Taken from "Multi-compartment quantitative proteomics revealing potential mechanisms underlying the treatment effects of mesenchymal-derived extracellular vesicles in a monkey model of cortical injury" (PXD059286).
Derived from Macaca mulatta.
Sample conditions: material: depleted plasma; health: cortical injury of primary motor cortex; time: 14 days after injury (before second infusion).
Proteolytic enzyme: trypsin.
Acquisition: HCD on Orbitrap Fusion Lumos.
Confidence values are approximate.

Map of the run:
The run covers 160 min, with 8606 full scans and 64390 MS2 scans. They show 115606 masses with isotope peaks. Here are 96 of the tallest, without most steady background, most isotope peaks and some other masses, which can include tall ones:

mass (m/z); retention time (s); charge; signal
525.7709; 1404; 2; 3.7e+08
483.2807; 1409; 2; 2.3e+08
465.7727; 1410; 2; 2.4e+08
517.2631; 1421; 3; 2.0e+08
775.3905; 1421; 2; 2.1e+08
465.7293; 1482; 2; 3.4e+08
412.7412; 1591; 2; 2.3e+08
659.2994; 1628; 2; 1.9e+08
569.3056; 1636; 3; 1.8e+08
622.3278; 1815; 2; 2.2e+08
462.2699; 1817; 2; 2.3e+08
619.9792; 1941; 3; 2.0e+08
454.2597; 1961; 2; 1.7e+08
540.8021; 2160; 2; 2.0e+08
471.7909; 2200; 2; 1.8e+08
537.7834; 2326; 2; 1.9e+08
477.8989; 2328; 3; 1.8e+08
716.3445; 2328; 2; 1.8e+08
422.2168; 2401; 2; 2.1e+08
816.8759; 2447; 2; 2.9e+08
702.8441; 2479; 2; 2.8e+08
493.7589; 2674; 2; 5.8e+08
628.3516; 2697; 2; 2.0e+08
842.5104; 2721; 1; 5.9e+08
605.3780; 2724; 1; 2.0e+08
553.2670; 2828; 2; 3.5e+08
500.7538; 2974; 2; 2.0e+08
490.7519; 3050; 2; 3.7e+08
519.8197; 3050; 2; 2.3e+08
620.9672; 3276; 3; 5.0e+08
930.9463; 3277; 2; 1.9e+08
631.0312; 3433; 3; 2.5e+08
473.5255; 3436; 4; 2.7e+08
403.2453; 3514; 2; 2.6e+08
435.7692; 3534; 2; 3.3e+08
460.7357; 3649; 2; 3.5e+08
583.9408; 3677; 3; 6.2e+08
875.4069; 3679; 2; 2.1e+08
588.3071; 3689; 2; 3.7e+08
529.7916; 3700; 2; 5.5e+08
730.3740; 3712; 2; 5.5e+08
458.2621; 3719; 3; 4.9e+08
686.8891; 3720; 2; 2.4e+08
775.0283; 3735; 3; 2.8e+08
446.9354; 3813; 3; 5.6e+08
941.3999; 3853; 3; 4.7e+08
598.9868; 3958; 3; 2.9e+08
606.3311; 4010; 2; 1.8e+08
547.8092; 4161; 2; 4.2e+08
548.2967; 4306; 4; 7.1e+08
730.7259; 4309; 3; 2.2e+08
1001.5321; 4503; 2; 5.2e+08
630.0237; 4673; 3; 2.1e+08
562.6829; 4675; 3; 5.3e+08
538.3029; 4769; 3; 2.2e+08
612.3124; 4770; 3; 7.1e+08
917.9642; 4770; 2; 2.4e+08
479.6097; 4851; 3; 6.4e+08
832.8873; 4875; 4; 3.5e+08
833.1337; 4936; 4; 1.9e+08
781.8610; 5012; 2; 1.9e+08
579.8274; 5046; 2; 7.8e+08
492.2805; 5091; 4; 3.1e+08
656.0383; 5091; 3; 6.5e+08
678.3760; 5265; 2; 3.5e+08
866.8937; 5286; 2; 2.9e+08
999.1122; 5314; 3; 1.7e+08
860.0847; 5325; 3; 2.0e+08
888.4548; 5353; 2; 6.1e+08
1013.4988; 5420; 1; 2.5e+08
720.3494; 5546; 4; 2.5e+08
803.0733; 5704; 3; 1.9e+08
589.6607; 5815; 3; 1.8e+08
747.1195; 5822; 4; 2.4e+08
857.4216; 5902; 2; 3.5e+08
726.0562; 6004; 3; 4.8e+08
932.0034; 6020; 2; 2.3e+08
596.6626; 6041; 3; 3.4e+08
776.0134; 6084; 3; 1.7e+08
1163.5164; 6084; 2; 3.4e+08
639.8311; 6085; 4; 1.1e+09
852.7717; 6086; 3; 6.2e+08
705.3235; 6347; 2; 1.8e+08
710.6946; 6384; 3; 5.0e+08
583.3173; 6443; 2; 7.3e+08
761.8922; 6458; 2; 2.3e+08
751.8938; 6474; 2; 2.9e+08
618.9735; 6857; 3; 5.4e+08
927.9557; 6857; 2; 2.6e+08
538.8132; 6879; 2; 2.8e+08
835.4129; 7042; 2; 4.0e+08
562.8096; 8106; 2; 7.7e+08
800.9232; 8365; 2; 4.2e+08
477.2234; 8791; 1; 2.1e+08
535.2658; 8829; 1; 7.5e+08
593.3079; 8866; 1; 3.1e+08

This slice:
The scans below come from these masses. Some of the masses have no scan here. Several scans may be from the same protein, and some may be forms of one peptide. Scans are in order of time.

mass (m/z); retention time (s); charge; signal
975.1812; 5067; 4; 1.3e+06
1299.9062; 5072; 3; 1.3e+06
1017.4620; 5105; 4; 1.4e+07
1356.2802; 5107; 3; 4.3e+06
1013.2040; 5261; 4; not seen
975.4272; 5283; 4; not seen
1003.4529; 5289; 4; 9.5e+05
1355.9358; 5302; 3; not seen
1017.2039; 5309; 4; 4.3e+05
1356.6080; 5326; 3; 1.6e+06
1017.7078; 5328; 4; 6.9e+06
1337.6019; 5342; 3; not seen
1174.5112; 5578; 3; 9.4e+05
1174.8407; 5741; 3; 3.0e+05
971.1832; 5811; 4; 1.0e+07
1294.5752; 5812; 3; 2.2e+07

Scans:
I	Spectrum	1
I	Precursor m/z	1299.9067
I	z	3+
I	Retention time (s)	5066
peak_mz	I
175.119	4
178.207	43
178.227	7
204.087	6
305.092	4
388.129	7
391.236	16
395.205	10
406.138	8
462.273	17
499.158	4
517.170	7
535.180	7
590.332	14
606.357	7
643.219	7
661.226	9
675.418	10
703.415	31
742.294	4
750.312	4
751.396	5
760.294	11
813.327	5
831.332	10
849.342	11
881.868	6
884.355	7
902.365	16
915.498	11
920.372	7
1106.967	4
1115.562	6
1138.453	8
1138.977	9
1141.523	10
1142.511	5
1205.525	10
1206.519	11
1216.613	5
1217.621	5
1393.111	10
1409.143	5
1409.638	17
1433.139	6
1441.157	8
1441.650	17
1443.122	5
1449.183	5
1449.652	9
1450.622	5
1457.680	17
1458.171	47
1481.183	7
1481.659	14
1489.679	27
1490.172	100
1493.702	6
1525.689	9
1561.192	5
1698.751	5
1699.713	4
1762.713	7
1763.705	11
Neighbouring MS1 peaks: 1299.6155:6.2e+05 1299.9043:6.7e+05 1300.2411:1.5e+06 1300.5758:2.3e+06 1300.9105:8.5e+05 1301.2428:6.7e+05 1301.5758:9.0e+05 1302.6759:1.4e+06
Ions assigned:
175.12: y1
395.21: y3
751.40: y7
1205.53: y10
1762.71: y15
881.87: y15²⁺
1138.45: y20²⁺
1441.16: y26²⁺
1489.68: y27²⁺
305.09: b3
406.14: b4
535.18: b5
849.34: b9
920.37: b10
1141.52: y10-CH4SO
1409.14: y26-CH4SO²⁺
1457.68: y27-CH4SO²⁺
1481.18: y27-NH3²⁺
388.13: b4-H2O
517.17: b5-H2O
661.23: b7-H2O
760.29: b8-H2O
831.33: b9-H2O
902.37: b10-H2O
391.24: int. PPPV
462.27: int. PPPVA
590.33: int. PPPVAQ
1206.52: y10 13C
1441.65: y26²⁺ 13C
1458.17: y27-CH4SO²⁺ 13C
1763.71: y15 13C
Putative peptide: C(+57.02)SGTEGSVAAPPPVAQLPDAETPSEEDC(+57.02)M(+15.99)FGNGKGYR
Probability: 0.90
Other candidates: none close

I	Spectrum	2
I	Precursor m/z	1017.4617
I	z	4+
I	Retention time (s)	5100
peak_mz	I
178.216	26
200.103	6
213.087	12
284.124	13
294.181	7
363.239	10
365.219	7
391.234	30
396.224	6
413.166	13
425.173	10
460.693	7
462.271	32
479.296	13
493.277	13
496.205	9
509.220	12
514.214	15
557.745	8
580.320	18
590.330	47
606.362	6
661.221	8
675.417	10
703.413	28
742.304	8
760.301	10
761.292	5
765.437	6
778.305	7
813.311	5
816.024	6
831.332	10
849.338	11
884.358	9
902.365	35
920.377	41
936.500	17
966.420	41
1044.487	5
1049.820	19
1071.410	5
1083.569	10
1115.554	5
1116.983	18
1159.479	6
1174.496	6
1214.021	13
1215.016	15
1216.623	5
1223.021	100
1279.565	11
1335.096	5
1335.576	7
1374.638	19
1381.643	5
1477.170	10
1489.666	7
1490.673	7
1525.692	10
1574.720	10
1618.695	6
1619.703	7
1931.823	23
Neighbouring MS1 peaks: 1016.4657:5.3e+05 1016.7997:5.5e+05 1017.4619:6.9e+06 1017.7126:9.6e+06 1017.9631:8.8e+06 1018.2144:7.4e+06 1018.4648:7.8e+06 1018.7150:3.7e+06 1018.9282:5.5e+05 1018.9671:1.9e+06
Against scan 1, this peptide measures about 169.12 Da heavier. Shared peaks include that scan's b9 and b10. Moved by the same mass, divided by the ion's charge: scan 1's y10 to 1374.64 (y12 here), y15 to 1931.82 (y17 here), y15²⁺ to 966.42 (y17²⁺ here), y20²⁺ to 1223.02 (y22²⁺ here), y26²⁺ to 1525.69 (y28²⁺ here).
Ions assigned:
580.32: y5
765.44: y7
936.50: y9
1083.57: y10
1374.64: y12
1489.67: y13
1618.70: y14
1931.82: y17
966.42: y17²⁺
1116.98: y20²⁺
1174.50: y21²⁺
1223.02: y22²⁺
1279.57: y23²⁺
1477.17: y27²⁺
1525.69: y28²⁺
1049.82: y29³⁺
778.31: b8
849.34: b9
920.38: b10
1381.64: b15
1214.02: y22-H2O²⁺
661.22: b7-H2O
831.33: b9-H2O
902.37: b10-H2O
200.10: int. AQ
213.09: int. PD
284.12: int. PDA
294.18: int. PPV
365.22: int. PPVA
391.23: int. PPPV
396.22: int. PVAQ
413.17: int. PDAE
462.27: int. PPPVA
493.28: int. PPVAQ
514.21: int. PDAET
590.33: int. PPPVAQ
606.36: int. PPVAQL
1490.67: y13 13C
1619.70: y14 13C
Putative peptide: C(+57.02)SGTEGSVAAPPPVAQLPDAETPSEEDC(+57.02)MFGNGKGYRGK
Probability: 0.90
Other candidates: none close

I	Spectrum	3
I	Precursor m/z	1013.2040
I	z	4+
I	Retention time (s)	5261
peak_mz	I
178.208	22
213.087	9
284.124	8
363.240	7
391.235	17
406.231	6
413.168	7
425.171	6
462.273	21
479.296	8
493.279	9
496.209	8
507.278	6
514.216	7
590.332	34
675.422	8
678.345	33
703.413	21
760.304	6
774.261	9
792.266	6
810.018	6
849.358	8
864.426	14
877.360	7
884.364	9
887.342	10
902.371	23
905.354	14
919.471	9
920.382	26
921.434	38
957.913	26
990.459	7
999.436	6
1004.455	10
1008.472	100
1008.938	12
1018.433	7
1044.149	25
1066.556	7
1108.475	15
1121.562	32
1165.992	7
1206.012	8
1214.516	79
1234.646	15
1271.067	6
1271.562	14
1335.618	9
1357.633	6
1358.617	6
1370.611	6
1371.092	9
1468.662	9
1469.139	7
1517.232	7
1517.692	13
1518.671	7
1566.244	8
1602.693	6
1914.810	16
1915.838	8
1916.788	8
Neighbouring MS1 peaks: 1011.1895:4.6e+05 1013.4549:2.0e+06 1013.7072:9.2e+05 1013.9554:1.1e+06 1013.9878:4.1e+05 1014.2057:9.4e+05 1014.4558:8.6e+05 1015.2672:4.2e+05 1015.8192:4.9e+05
Ions assigned:
919.47: y9
1066.56: y10
1357.63: y12
1914.81: y17
957.91: y17²⁺
1108.48: y20²⁺
1165.99: y21²⁺
1214.52: y22²⁺
810.02: y22³⁺
1271.07: y23²⁺
1370.61: y25²⁺
1468.66: y27²⁺
1044.15: y29³⁺
920.38: b10
1206.01: y22-NH3²⁺
760.30: b8-H2O
902.37: b10-H2O
999.44: b11-H2O
1008.94: precursor-NH3⁴⁺
284.12: int. PDA
391.24: int. PPPV
413.17: int. PDAE
462.27: int. PPPVA
493.28: int. PPVAQ
514.22: int. PDAET
590.33: int. PPPVAQ
1271.56: y23²⁺ 13C
Putative peptide: C(+57.02)SGTEGSVAAPPPVAQLPDAETPSEEDC(+57.02)MFGN(-17.03)GKGYRGK
Probability: 0.35
Other candidates: none close

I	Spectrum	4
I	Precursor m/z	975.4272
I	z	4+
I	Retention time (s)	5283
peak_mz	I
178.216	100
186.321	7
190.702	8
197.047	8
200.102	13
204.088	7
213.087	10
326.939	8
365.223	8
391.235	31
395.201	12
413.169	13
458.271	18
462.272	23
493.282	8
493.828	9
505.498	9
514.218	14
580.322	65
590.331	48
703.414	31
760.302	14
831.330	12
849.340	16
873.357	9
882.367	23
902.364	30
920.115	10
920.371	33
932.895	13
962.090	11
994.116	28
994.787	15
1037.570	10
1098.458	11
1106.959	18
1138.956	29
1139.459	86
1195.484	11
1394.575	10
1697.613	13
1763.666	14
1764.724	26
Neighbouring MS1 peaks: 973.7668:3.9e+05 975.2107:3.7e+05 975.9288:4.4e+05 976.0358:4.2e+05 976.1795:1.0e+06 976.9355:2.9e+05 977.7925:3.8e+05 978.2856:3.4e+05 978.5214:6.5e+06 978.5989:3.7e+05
Against scan 1, the neutral mass is about 0.98 Da heavier. The peaks in common include that scan's b9, b10 and y3. Shifted by that mass, divided by the ion's charge: that scan's y15 to 1763.67, y15²⁺ to 882.37, y20²⁺ to 1138.96.
Ions assigned:
395.20: y3
580.32: y5
1763.67: y15
882.37: y15²⁺
932.90: y16²⁺
1138.96: y20²⁺
1195.48: y21²⁺
849.34: b9
920.37: b10
873.36: y15-H2O²⁺
1106.96: y20-CH4SO²⁺
760.30: b8-H2O
831.33: b9-H2O
902.36: b10-H2O
391.24: int. PPPV
413.17: int. PDAE
462.27: int. PPPVA
590.33: int. PPPVAQ
Putative peptide: C(+57.02)SGTEGSVAAPPPVAQLPDAETPSEEDC(+57.02)M(+15.99)FGN(+0.98)GKGYR
Probability: 0.55
Other candidates: none close

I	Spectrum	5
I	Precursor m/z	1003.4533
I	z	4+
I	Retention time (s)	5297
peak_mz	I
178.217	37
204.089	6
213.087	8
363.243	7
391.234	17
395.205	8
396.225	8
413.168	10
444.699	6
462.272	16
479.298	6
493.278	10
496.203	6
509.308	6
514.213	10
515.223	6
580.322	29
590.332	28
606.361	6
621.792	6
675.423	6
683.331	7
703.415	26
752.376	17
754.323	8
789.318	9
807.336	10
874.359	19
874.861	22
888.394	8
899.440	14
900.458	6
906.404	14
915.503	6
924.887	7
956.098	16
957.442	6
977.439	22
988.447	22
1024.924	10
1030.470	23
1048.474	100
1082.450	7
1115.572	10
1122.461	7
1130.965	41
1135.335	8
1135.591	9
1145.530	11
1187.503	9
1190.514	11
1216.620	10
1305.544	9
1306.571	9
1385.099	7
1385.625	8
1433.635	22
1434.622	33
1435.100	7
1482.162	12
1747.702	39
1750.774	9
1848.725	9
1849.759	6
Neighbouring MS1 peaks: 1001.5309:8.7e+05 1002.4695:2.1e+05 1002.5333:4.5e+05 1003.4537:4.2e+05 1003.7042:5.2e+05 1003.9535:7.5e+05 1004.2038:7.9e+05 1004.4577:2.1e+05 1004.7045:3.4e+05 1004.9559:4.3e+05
Ions assigned:
395.21: y3
580.32: y5
752.38: y7
899.44: y8
1030.47: y9
1190.51: y10
1305.54: y11
1747.70: y15
874.36: y15²⁺
1848.73: y16
924.89: y16²⁺
1024.92: y18²⁺
1082.45: y19²⁺
1130.97: y20²⁺
754.32: y20³⁺
1187.50: y21²⁺
1385.10: y25²⁺
1433.64: y26²⁺
956.10: y26³⁺
1482.16: y27²⁺
988.45: y27³⁺
807.34: b8
906.40: b9
977.44: b10
1048.47: b11
1145.53: b12
621.79: b13²⁺
1122.46: y20-NH3²⁺
789.32: b8-H2O
888.39: b9-H2O
444.70: b9-H2O²⁺
213.09: int. PD
391.23: int. PPPV
396.23: int. PVAQ
413.17: int. PDAE
462.27: int. PPPVA
493.28: int. PPVAQ
509.31: int. PVAQL
514.21: int. PDAET
590.33: int. PPPVAQ
606.36: int. PPVAQL
874.86: y15²⁺ 13C
Putative peptide: KC(+57.02)SGTEGSVAAPPPVAQLPDAETPSEEDC(+57.02)MFGN(+0.98)GKGYR
Probability: 0.98
Other candidates: none close

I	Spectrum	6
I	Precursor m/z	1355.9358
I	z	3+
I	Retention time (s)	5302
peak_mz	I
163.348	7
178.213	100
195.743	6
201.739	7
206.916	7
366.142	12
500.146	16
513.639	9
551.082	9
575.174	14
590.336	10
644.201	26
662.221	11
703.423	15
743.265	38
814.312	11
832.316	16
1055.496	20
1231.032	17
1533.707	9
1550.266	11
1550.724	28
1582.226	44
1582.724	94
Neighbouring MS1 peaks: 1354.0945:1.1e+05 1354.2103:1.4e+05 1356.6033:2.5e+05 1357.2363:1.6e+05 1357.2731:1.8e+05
Ions assigned:
1231.03: y22²⁺
1533.71: y28²⁺
1582.23: y29²⁺
575.17: b6
662.22: b7
832.32: b9
500.15: b5-H2O
644.20: b7-H2O
743.27: b8-H2O
814.31: b9-H2O
590.34: int. PPPVAQ
1582.72: y29²⁺ 13C
Putative peptide: C(+39.99)SGTEGSVAAPPPVAQLPDAETPSEEDC(+57.02)M(+15.99)FGNGKGYRGK
Probability: 0.30
Other candidates: none close

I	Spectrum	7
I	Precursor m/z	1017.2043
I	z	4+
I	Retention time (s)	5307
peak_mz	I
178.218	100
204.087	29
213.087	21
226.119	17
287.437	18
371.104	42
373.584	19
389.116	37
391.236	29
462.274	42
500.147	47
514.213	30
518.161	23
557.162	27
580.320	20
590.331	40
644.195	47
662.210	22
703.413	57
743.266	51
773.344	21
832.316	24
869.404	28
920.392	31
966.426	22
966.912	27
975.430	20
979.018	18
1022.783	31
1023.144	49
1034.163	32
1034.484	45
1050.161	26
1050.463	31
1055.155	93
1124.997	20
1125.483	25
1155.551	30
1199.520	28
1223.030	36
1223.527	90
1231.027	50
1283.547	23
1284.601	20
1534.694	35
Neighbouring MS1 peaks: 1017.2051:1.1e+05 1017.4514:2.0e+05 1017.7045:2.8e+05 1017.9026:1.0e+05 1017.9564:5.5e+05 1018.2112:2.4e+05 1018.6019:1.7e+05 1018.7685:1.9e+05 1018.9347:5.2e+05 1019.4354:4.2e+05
Ions assigned:
580.32: y5
1125.00: y20²⁺
1231.03: y22²⁺
1055.16: y29³⁺
389.12: b4
518.16: b5
662.21: b7
832.32: b9
371.10: b4-H2O
500.15: b5-H2O
557.16: b6-H2O
644.20: b7-H2O
743.27: b8-H2O
391.24: int. PPPV
462.27: int. PPPVA
514.21: int. PDAET
590.33: int. PPPVAQ
Putative peptide: C(+39.99)SGTEGSVAAPPPVAQLPDAETPSEEDC(+57.02)M(+15.99)FGNGKGYRGK
Probability: 0.15
Other candidates: C(+39.99)SGTEGSVAAPPPVAQLP(+15.99)DAETPSEEDC(+57.02)MFGNGKGYRGK (confidence 0.05); C(+39.99)SGTEGSVAAP(+15.99)PPVAQLPDAETPSEEDC(+57.02)MFGNGKGYRGK (confidence 0.05); C(+39.99)SGTEGSVAAPP(+15.99)PVAQLPDAETPSEEDC(+57.02)MFGNGKGYRGK (confidence 0.05)
Positional isomers that this scan does not fully resolve.

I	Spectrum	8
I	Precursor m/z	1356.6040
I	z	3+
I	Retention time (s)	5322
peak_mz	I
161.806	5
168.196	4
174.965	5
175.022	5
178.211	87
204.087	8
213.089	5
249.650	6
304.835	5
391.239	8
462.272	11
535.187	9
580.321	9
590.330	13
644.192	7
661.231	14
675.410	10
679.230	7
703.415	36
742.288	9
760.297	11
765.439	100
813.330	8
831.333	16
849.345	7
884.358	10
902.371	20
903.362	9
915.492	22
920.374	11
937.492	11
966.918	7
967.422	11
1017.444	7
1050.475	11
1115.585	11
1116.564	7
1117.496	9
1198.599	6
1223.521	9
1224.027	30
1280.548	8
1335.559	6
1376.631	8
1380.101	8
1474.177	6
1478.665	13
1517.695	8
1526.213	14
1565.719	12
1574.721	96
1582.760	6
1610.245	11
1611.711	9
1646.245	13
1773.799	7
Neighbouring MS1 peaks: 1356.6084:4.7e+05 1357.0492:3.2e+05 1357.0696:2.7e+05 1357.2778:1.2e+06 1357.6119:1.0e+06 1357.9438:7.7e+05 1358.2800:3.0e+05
Relative to scan 2, the neutral mass is about 0.97 Da heavier. The peaks in common include scan 2's b9, b10, y5 and y7. Shifted by that mass, divided by the ion's charge: scan 2's y9 to 937.49, y17²⁺ to 966.92, y22²⁺ to 1223.52.
Ions assigned:
580.32: y5
765.44: y7
937.49: y9
966.92: y17²⁺
1117.50: y20²⁺
1223.52: y22²⁺
1526.21: y28²⁺
1574.72: y29²⁺
1610.25: y30²⁺
535.19: b5
679.23: b7
849.35: b9
920.37: b10
1017.44: b11
1335.56: y24-NH3²⁺
1517.70: y28-NH3²⁺
1565.72: y29-H2O²⁺
661.23: b7-H2O
760.30: b8-H2O
831.33: b9-H2O
902.37: b10-H2O
213.09: int. PD
391.24: int. PPPV
462.27: int. PPPVA
590.33: int. PPPVAQ
967.42: y17²⁺ 13C
Putative peptide: C(+57.02)SGTEGSVAAPPPVAQLPDAETPSEEDC(+57.02)MFGN(+0.98)GKGYRGK
Probability: 0.90
Other candidates: none close

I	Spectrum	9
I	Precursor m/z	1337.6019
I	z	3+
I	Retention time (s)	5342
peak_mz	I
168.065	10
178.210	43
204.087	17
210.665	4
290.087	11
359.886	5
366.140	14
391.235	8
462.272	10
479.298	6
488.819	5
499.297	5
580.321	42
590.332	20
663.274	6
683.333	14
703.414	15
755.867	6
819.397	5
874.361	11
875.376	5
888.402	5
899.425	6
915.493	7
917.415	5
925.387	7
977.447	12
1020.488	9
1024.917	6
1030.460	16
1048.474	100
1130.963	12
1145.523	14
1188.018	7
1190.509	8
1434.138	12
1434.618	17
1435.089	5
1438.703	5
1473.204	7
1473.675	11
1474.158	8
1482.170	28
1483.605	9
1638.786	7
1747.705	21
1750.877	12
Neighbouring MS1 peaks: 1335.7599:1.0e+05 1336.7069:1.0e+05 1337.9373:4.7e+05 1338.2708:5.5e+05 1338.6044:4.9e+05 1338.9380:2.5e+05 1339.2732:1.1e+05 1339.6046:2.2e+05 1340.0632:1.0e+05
Same neutral mass as scan 5, in a different charge state. Shared peaks include scan 5's y8, y9, y10, y15, y15²⁺, y18²⁺, y20²⁺ and y27²⁺.
Ions assigned:
580.32: y5
899.43: y8
1030.46: y9
1190.51: y10
1747.71: y15
874.36: y15²⁺
1024.92: y18²⁺
1130.96: y20²⁺
1482.17: y27²⁺
663.27: b6
977.45: b10
1048.47: b11
1145.52: b12
1438.70: b15
819.40: b17²⁺
1750.88: b18
1473.68: y27-NH3²⁺
888.40: b9-H2O
391.24: int. PPPV
462.27: int. PPPVA
590.33: int. PPPVAQ
Putative peptide: KC(+57.02)SGTEGSVAAPPPVAQLPDAETPSEEDC(+57.02)MFGN(+0.98)GKGYR
Probability: 0.90
Other candidates: none close

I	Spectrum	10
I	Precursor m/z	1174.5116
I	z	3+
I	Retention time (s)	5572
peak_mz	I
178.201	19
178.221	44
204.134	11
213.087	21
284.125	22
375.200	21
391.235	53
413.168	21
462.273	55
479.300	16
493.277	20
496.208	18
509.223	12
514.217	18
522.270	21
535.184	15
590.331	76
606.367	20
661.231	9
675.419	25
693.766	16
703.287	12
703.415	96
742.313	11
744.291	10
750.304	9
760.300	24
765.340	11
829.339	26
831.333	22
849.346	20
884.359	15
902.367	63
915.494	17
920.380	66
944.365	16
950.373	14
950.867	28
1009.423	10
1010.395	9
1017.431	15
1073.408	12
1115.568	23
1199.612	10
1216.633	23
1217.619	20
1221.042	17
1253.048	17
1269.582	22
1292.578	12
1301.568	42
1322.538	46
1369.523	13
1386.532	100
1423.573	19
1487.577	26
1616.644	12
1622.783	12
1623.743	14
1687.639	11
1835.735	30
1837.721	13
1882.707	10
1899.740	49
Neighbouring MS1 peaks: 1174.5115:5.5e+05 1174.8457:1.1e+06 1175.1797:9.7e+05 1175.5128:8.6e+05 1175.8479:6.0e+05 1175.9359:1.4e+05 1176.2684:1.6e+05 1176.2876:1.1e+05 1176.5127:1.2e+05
Compared with scan 1, the neutral mass is about 376.19 Da lighter. The peaks in common include that scan's b5, b9 and b10. Moved by the same mass, divided by the ion's charge: that scan's y7 to 375.20 (y4 here), y10 to 829.34 (y7 here), y15 to 1386.53 (y12 here), y15²⁺ to 693.77 (y12²⁺ here), y20²⁺ to 950.37 (y17²⁺ here).
Ions assigned:
204.13: y2
375.20: y4
522.27: y5
829.34: y7
944.37: y8
1073.41: y9
1386.53: y12
693.77: y12²⁺
1487.58: y13
744.29: y13²⁺
1616.64: y14
1687.64: y15
1899.74: y17
950.37: y17²⁺
1253.05: y23²⁺
1301.57: y24²⁺
535.18: b5
849.35: b9
920.38: b10
1017.43: b11
1622.78: b17
765.34: y7-CH4SO
1322.54: y12-CH4SO
1369.52: y12-NH3
1423.57: y13-CH4SO
1835.74: y17-CH4SO
1882.71: y17-NH3
1269.58: y24-CH4SO²⁺
661.23: b7-H2O
760.30: b8-H2O
831.33: b9-H2O
902.37: b10-H2O
1292.58: b14-H2O
213.09: int. PD
284.13: int. PDA
391.24: int. PPPV
413.17: int. PDAE
462.27: int. PPPVA
493.28: int. PPVAQ
514.22: int. PDAET
590.33: int. PPPVAQ
950.87: y17²⁺ 13C
Putative peptide: C(+57.02)SGTEGSVAAPPPVAQLPDAETPSEEDC(+57.02)M(+15.99)FGNGK
Probability: 0.90
Other candidates: none close

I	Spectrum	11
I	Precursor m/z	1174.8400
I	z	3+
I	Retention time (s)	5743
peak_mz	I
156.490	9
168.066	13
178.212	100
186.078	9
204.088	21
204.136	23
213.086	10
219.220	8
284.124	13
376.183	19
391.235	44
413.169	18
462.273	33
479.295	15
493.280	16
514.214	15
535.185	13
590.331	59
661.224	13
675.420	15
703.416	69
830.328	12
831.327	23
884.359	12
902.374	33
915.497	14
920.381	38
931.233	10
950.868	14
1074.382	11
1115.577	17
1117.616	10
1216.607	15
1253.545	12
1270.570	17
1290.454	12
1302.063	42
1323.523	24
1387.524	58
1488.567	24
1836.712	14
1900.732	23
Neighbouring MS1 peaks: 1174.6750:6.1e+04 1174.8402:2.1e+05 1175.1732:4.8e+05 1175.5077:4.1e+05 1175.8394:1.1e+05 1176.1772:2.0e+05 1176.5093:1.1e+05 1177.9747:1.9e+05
Relative to scan 10, this peptide measures about 0.99 Da heavier. The peaks in common include that scan's b5, b10 and y2. Shifted by that mass: that scan's y4 to 376.18, y7 to 830.33, y9 to 1074.38, y12 to 1387.52, y13 to 1488.57.
Ions assigned:
204.14: y2
376.18: y4
830.33: y7
1074.38: y9
1290.45: y11
1387.52: y12
1488.57: y13
1900.73: y17
950.87: y17²⁺
1253.55: y23²⁺
1302.06: y24²⁺
535.19: b5
920.38: b10
1323.52: y12-CH4SO
661.22: b7-H2O
831.33: b9-H2O
902.37: b10-H2O
284.12: int. PDA
391.24: int. PPPV
413.17: int. PDAE
462.27: int. PPPVA
493.28: int. PPVAQ
514.21: int. PDAET
590.33: int. PPPVAQ
Putative peptide: C(+57.02)SGTEGSVAAPPPVAQLPDAETPSEEDC(+57.02)M(+15.99)FGN(+0.98)GK
Probability: 0.90
Other candidates: none close

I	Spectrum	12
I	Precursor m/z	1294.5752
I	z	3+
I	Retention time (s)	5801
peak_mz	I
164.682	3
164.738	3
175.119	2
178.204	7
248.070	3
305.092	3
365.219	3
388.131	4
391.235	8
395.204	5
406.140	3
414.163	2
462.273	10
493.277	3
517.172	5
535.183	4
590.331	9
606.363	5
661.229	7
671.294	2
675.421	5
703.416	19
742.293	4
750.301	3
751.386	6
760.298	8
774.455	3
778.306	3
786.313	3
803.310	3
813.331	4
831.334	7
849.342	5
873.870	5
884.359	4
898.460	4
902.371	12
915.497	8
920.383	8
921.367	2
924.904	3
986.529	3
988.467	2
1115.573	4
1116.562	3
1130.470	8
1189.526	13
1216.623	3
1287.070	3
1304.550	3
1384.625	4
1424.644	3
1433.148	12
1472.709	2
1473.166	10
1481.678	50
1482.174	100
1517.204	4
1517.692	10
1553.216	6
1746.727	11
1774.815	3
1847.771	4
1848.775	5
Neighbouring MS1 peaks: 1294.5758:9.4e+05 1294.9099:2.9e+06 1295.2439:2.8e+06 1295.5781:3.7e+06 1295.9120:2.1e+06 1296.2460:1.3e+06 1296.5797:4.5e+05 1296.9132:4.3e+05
Compared with scan 1, this peptide measures about 15.99 Da lighter. Shared peaks include scan 1's b3, b4, b5, b9, b10, y1, y3 and y7. Moved by the same mass, divided by the ion's charge: that scan's y10 to 1189.53, y15 to 1746.73, y15²⁺ to 873.87, y20²⁺ to 1130.47, y26²⁺ to 1433.15.
Ions assigned:
175.12: y1
395.20: y3
751.39: y7
898.46: y8
1189.53: y10
1304.55: y11
1746.73: y15
873.87: y15²⁺
1847.77: y16
1130.47: y20²⁺
1384.63: y25²⁺
1433.15: y26²⁺
1481.68: y27²⁺
1517.20: y28²⁺
248.07: b2
305.09: b3
406.14: b4
535.18: b5
778.31: b8
849.34: b9
920.38: b10
1424.64: y26-NH3²⁺
1473.17: y27-NH3²⁺
388.13: b4-H2O
517.17: b5-H2O
661.23: b7-H2O
760.30: b8-H2O
831.33: b9-H2O
902.37: b10-H2O
365.22: int. PPVA
391.24: int. PPPV
462.27: int. PPPVA
493.28: int. PPVAQ
590.33: int. PPPVAQ
606.36: int. PPVAQL
1482.17: y27²⁺ 13C
1848.78: y16 13C
Putative peptide: C(+57.02)SGTEGSVAAPPPVAQLPDAETPSEEDC(+57.02)MFGNGKGYR
Probability: 0.99
Other candidates: none close

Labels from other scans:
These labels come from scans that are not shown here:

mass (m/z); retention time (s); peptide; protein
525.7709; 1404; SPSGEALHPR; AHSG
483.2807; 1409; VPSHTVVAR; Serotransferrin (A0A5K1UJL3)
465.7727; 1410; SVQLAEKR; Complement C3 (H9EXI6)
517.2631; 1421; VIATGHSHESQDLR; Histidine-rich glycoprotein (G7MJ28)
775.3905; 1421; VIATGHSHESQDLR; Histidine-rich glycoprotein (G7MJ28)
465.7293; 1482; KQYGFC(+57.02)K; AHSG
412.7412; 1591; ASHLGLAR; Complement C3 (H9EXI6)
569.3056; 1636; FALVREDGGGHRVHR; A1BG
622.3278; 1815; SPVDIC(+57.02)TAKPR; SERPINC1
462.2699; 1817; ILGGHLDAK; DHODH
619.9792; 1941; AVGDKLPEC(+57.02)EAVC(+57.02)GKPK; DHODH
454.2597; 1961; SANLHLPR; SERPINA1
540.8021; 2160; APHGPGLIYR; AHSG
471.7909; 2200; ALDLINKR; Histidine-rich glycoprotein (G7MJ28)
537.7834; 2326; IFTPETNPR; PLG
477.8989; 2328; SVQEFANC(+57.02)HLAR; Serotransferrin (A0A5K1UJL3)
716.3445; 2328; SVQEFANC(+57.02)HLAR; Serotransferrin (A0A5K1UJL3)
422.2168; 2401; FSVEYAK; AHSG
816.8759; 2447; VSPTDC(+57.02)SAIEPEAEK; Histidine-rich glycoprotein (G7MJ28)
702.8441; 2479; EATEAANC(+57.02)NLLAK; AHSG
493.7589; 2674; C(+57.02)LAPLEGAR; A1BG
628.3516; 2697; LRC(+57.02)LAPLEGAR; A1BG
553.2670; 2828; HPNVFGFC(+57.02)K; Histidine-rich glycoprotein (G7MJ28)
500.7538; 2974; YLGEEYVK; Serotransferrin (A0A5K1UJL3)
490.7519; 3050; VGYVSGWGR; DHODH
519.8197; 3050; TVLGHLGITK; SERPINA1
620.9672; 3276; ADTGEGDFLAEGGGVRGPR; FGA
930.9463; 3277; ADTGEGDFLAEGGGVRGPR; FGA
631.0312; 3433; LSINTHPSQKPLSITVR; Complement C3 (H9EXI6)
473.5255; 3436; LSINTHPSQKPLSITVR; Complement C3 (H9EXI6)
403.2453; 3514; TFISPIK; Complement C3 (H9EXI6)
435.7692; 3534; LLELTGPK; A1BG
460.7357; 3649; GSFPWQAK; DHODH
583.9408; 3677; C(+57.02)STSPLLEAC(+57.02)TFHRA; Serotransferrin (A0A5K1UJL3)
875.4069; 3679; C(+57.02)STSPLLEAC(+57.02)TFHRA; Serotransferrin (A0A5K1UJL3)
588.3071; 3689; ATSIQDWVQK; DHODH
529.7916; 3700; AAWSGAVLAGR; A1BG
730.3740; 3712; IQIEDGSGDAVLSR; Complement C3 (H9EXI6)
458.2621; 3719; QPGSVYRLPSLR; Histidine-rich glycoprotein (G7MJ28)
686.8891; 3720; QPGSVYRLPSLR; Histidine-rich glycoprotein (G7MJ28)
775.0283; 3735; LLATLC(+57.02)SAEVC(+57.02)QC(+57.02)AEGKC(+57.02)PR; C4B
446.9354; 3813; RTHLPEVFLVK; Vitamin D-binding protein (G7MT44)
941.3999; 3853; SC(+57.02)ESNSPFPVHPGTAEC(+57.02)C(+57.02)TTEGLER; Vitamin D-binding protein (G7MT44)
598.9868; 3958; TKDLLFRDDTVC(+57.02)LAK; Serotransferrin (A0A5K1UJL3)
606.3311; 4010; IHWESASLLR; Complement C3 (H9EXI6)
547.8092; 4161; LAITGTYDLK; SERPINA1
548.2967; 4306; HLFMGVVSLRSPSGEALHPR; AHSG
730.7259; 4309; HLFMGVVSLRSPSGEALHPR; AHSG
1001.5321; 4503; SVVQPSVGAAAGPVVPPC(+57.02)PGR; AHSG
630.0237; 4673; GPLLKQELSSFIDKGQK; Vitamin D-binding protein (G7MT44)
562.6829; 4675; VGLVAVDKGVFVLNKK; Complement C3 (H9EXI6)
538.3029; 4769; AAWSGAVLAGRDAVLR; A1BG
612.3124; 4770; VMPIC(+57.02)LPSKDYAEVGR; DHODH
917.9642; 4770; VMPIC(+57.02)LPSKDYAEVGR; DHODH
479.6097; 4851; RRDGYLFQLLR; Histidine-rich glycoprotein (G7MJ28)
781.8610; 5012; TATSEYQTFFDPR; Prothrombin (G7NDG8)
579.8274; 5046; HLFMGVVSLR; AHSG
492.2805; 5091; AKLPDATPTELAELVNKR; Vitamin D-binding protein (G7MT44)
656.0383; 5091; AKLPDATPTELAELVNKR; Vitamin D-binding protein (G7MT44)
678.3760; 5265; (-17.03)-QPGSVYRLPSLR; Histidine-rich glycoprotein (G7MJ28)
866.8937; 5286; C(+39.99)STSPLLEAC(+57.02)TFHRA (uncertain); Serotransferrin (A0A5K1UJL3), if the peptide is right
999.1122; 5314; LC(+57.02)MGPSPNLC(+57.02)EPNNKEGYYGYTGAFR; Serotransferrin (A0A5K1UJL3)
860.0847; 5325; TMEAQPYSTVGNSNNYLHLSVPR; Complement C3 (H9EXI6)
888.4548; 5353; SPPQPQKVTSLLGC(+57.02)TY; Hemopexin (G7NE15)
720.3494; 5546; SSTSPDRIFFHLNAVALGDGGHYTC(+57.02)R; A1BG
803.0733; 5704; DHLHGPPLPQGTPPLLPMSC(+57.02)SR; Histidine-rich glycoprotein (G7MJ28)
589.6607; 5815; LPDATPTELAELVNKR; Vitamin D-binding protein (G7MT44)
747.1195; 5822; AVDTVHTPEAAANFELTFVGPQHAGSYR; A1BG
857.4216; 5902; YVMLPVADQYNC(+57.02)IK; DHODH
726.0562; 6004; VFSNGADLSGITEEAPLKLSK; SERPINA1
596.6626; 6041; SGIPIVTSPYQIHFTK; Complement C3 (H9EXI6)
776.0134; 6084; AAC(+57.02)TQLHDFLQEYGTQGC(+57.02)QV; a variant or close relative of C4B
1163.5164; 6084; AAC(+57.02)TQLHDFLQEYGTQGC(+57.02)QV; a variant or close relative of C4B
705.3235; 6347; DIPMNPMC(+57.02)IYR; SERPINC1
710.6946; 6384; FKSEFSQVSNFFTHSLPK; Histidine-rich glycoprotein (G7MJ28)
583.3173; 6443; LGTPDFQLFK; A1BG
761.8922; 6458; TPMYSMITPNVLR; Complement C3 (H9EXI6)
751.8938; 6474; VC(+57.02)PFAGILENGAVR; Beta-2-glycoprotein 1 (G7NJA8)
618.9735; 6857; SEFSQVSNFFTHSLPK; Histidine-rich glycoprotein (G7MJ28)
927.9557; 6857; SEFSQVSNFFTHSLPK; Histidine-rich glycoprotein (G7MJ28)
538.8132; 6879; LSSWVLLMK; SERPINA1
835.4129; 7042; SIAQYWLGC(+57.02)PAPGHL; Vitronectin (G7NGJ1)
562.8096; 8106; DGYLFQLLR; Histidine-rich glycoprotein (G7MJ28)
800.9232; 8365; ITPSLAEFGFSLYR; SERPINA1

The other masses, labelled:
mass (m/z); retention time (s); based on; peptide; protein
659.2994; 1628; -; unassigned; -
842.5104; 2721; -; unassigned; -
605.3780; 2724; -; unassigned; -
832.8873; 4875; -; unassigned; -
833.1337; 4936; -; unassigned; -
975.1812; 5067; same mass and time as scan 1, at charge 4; C(+57.02)SGTEGSVAAPPPVAQLPDAETPSEEDC(+57.02)M(+15.99)FGNGKGYR; PLG
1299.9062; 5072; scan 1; C(+57.02)SGTEGSVAAPPPVAQLPDAETPSEEDC(+57.02)M(+15.99)FGNGKGYR; PLG
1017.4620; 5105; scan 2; C(+57.02)SGTEGSVAAPPPVAQLPDAETPSEEDC(+57.02)MFGNGKGYRGK; PLG
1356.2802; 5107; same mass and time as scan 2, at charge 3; C(+57.02)SGTEGSVAAPPPVAQLPDAETPSEEDC(+57.02)MFGNGKGYRGK; PLG
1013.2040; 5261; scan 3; C(+57.02)SGTEGSVAAPPPVAQLPDAETPSEEDC(+57.02)MFGN(-17.03)GKGYRGK (only a guess); PLG, if the peptide is right
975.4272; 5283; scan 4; C(+57.02)SGTEGSVAAPPPVAQLPDAETPSEEDC(+57.02)M(+15.99)FGN(+0.98)GKGYR (uncertain); PLG, if the peptide is right
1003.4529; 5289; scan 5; KC(+57.02)SGTEGSVAAPPPVAQLPDAETPSEEDC(+57.02)MFGN(+0.98)GKGYR; PLG
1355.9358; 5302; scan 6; C(+39.99)SGTEGSVAAPPPVAQLPDAETPSEEDC(+57.02)M(+15.99)FGNGKGYRGK (only a guess); PLG, if the peptide is right
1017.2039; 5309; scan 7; C(+39.99)SGTEGSVAAPPPVAQLPDAETPSEEDC(+57.02)M(+15.99)FGNGKGYRGK (only a guess); PLG, if the peptide is right
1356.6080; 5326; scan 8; C(+57.02)SGTEGSVAAPPPVAQLPDAETPSEEDC(+57.02)MFGN(+0.98)GKGYRGK; PLG
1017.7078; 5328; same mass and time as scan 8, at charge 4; C(+57.02)SGTEGSVAAPPPVAQLPDAETPSEEDC(+57.02)MFGN(+0.98)GKGYRGK; PLG
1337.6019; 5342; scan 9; KC(+57.02)SGTEGSVAAPPPVAQLPDAETPSEEDC(+57.02)MFGN(+0.98)GKGYR; PLG
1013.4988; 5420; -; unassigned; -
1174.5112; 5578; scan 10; C(+57.02)SGTEGSVAAPPPVAQLPDAETPSEEDC(+57.02)M(+15.99)FGNGK; PLG
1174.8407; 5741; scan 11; C(+57.02)SGTEGSVAAPPPVAQLPDAETPSEEDC(+57.02)M(+15.99)FGN(+0.98)GK; PLG
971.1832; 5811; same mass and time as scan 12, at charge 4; C(+57.02)SGTEGSVAAPPPVAQLPDAETPSEEDC(+57.02)MFGNGKGYR; PLG
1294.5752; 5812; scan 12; C(+57.02)SGTEGSVAAPPPVAQLPDAETPSEEDC(+57.02)MFGNGKGYR; PLG
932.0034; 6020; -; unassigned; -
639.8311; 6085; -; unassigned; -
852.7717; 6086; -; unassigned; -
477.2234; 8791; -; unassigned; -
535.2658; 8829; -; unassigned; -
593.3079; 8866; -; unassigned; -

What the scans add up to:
- Scans 1, 2, 5, 8, 9, 10, 11 and 12: 4 peptides of Plasminogen (PLG, P12545). These scans cover residues 453-492 of its 810 residues. Scans 3, 4, 6 and 7 may belong here too.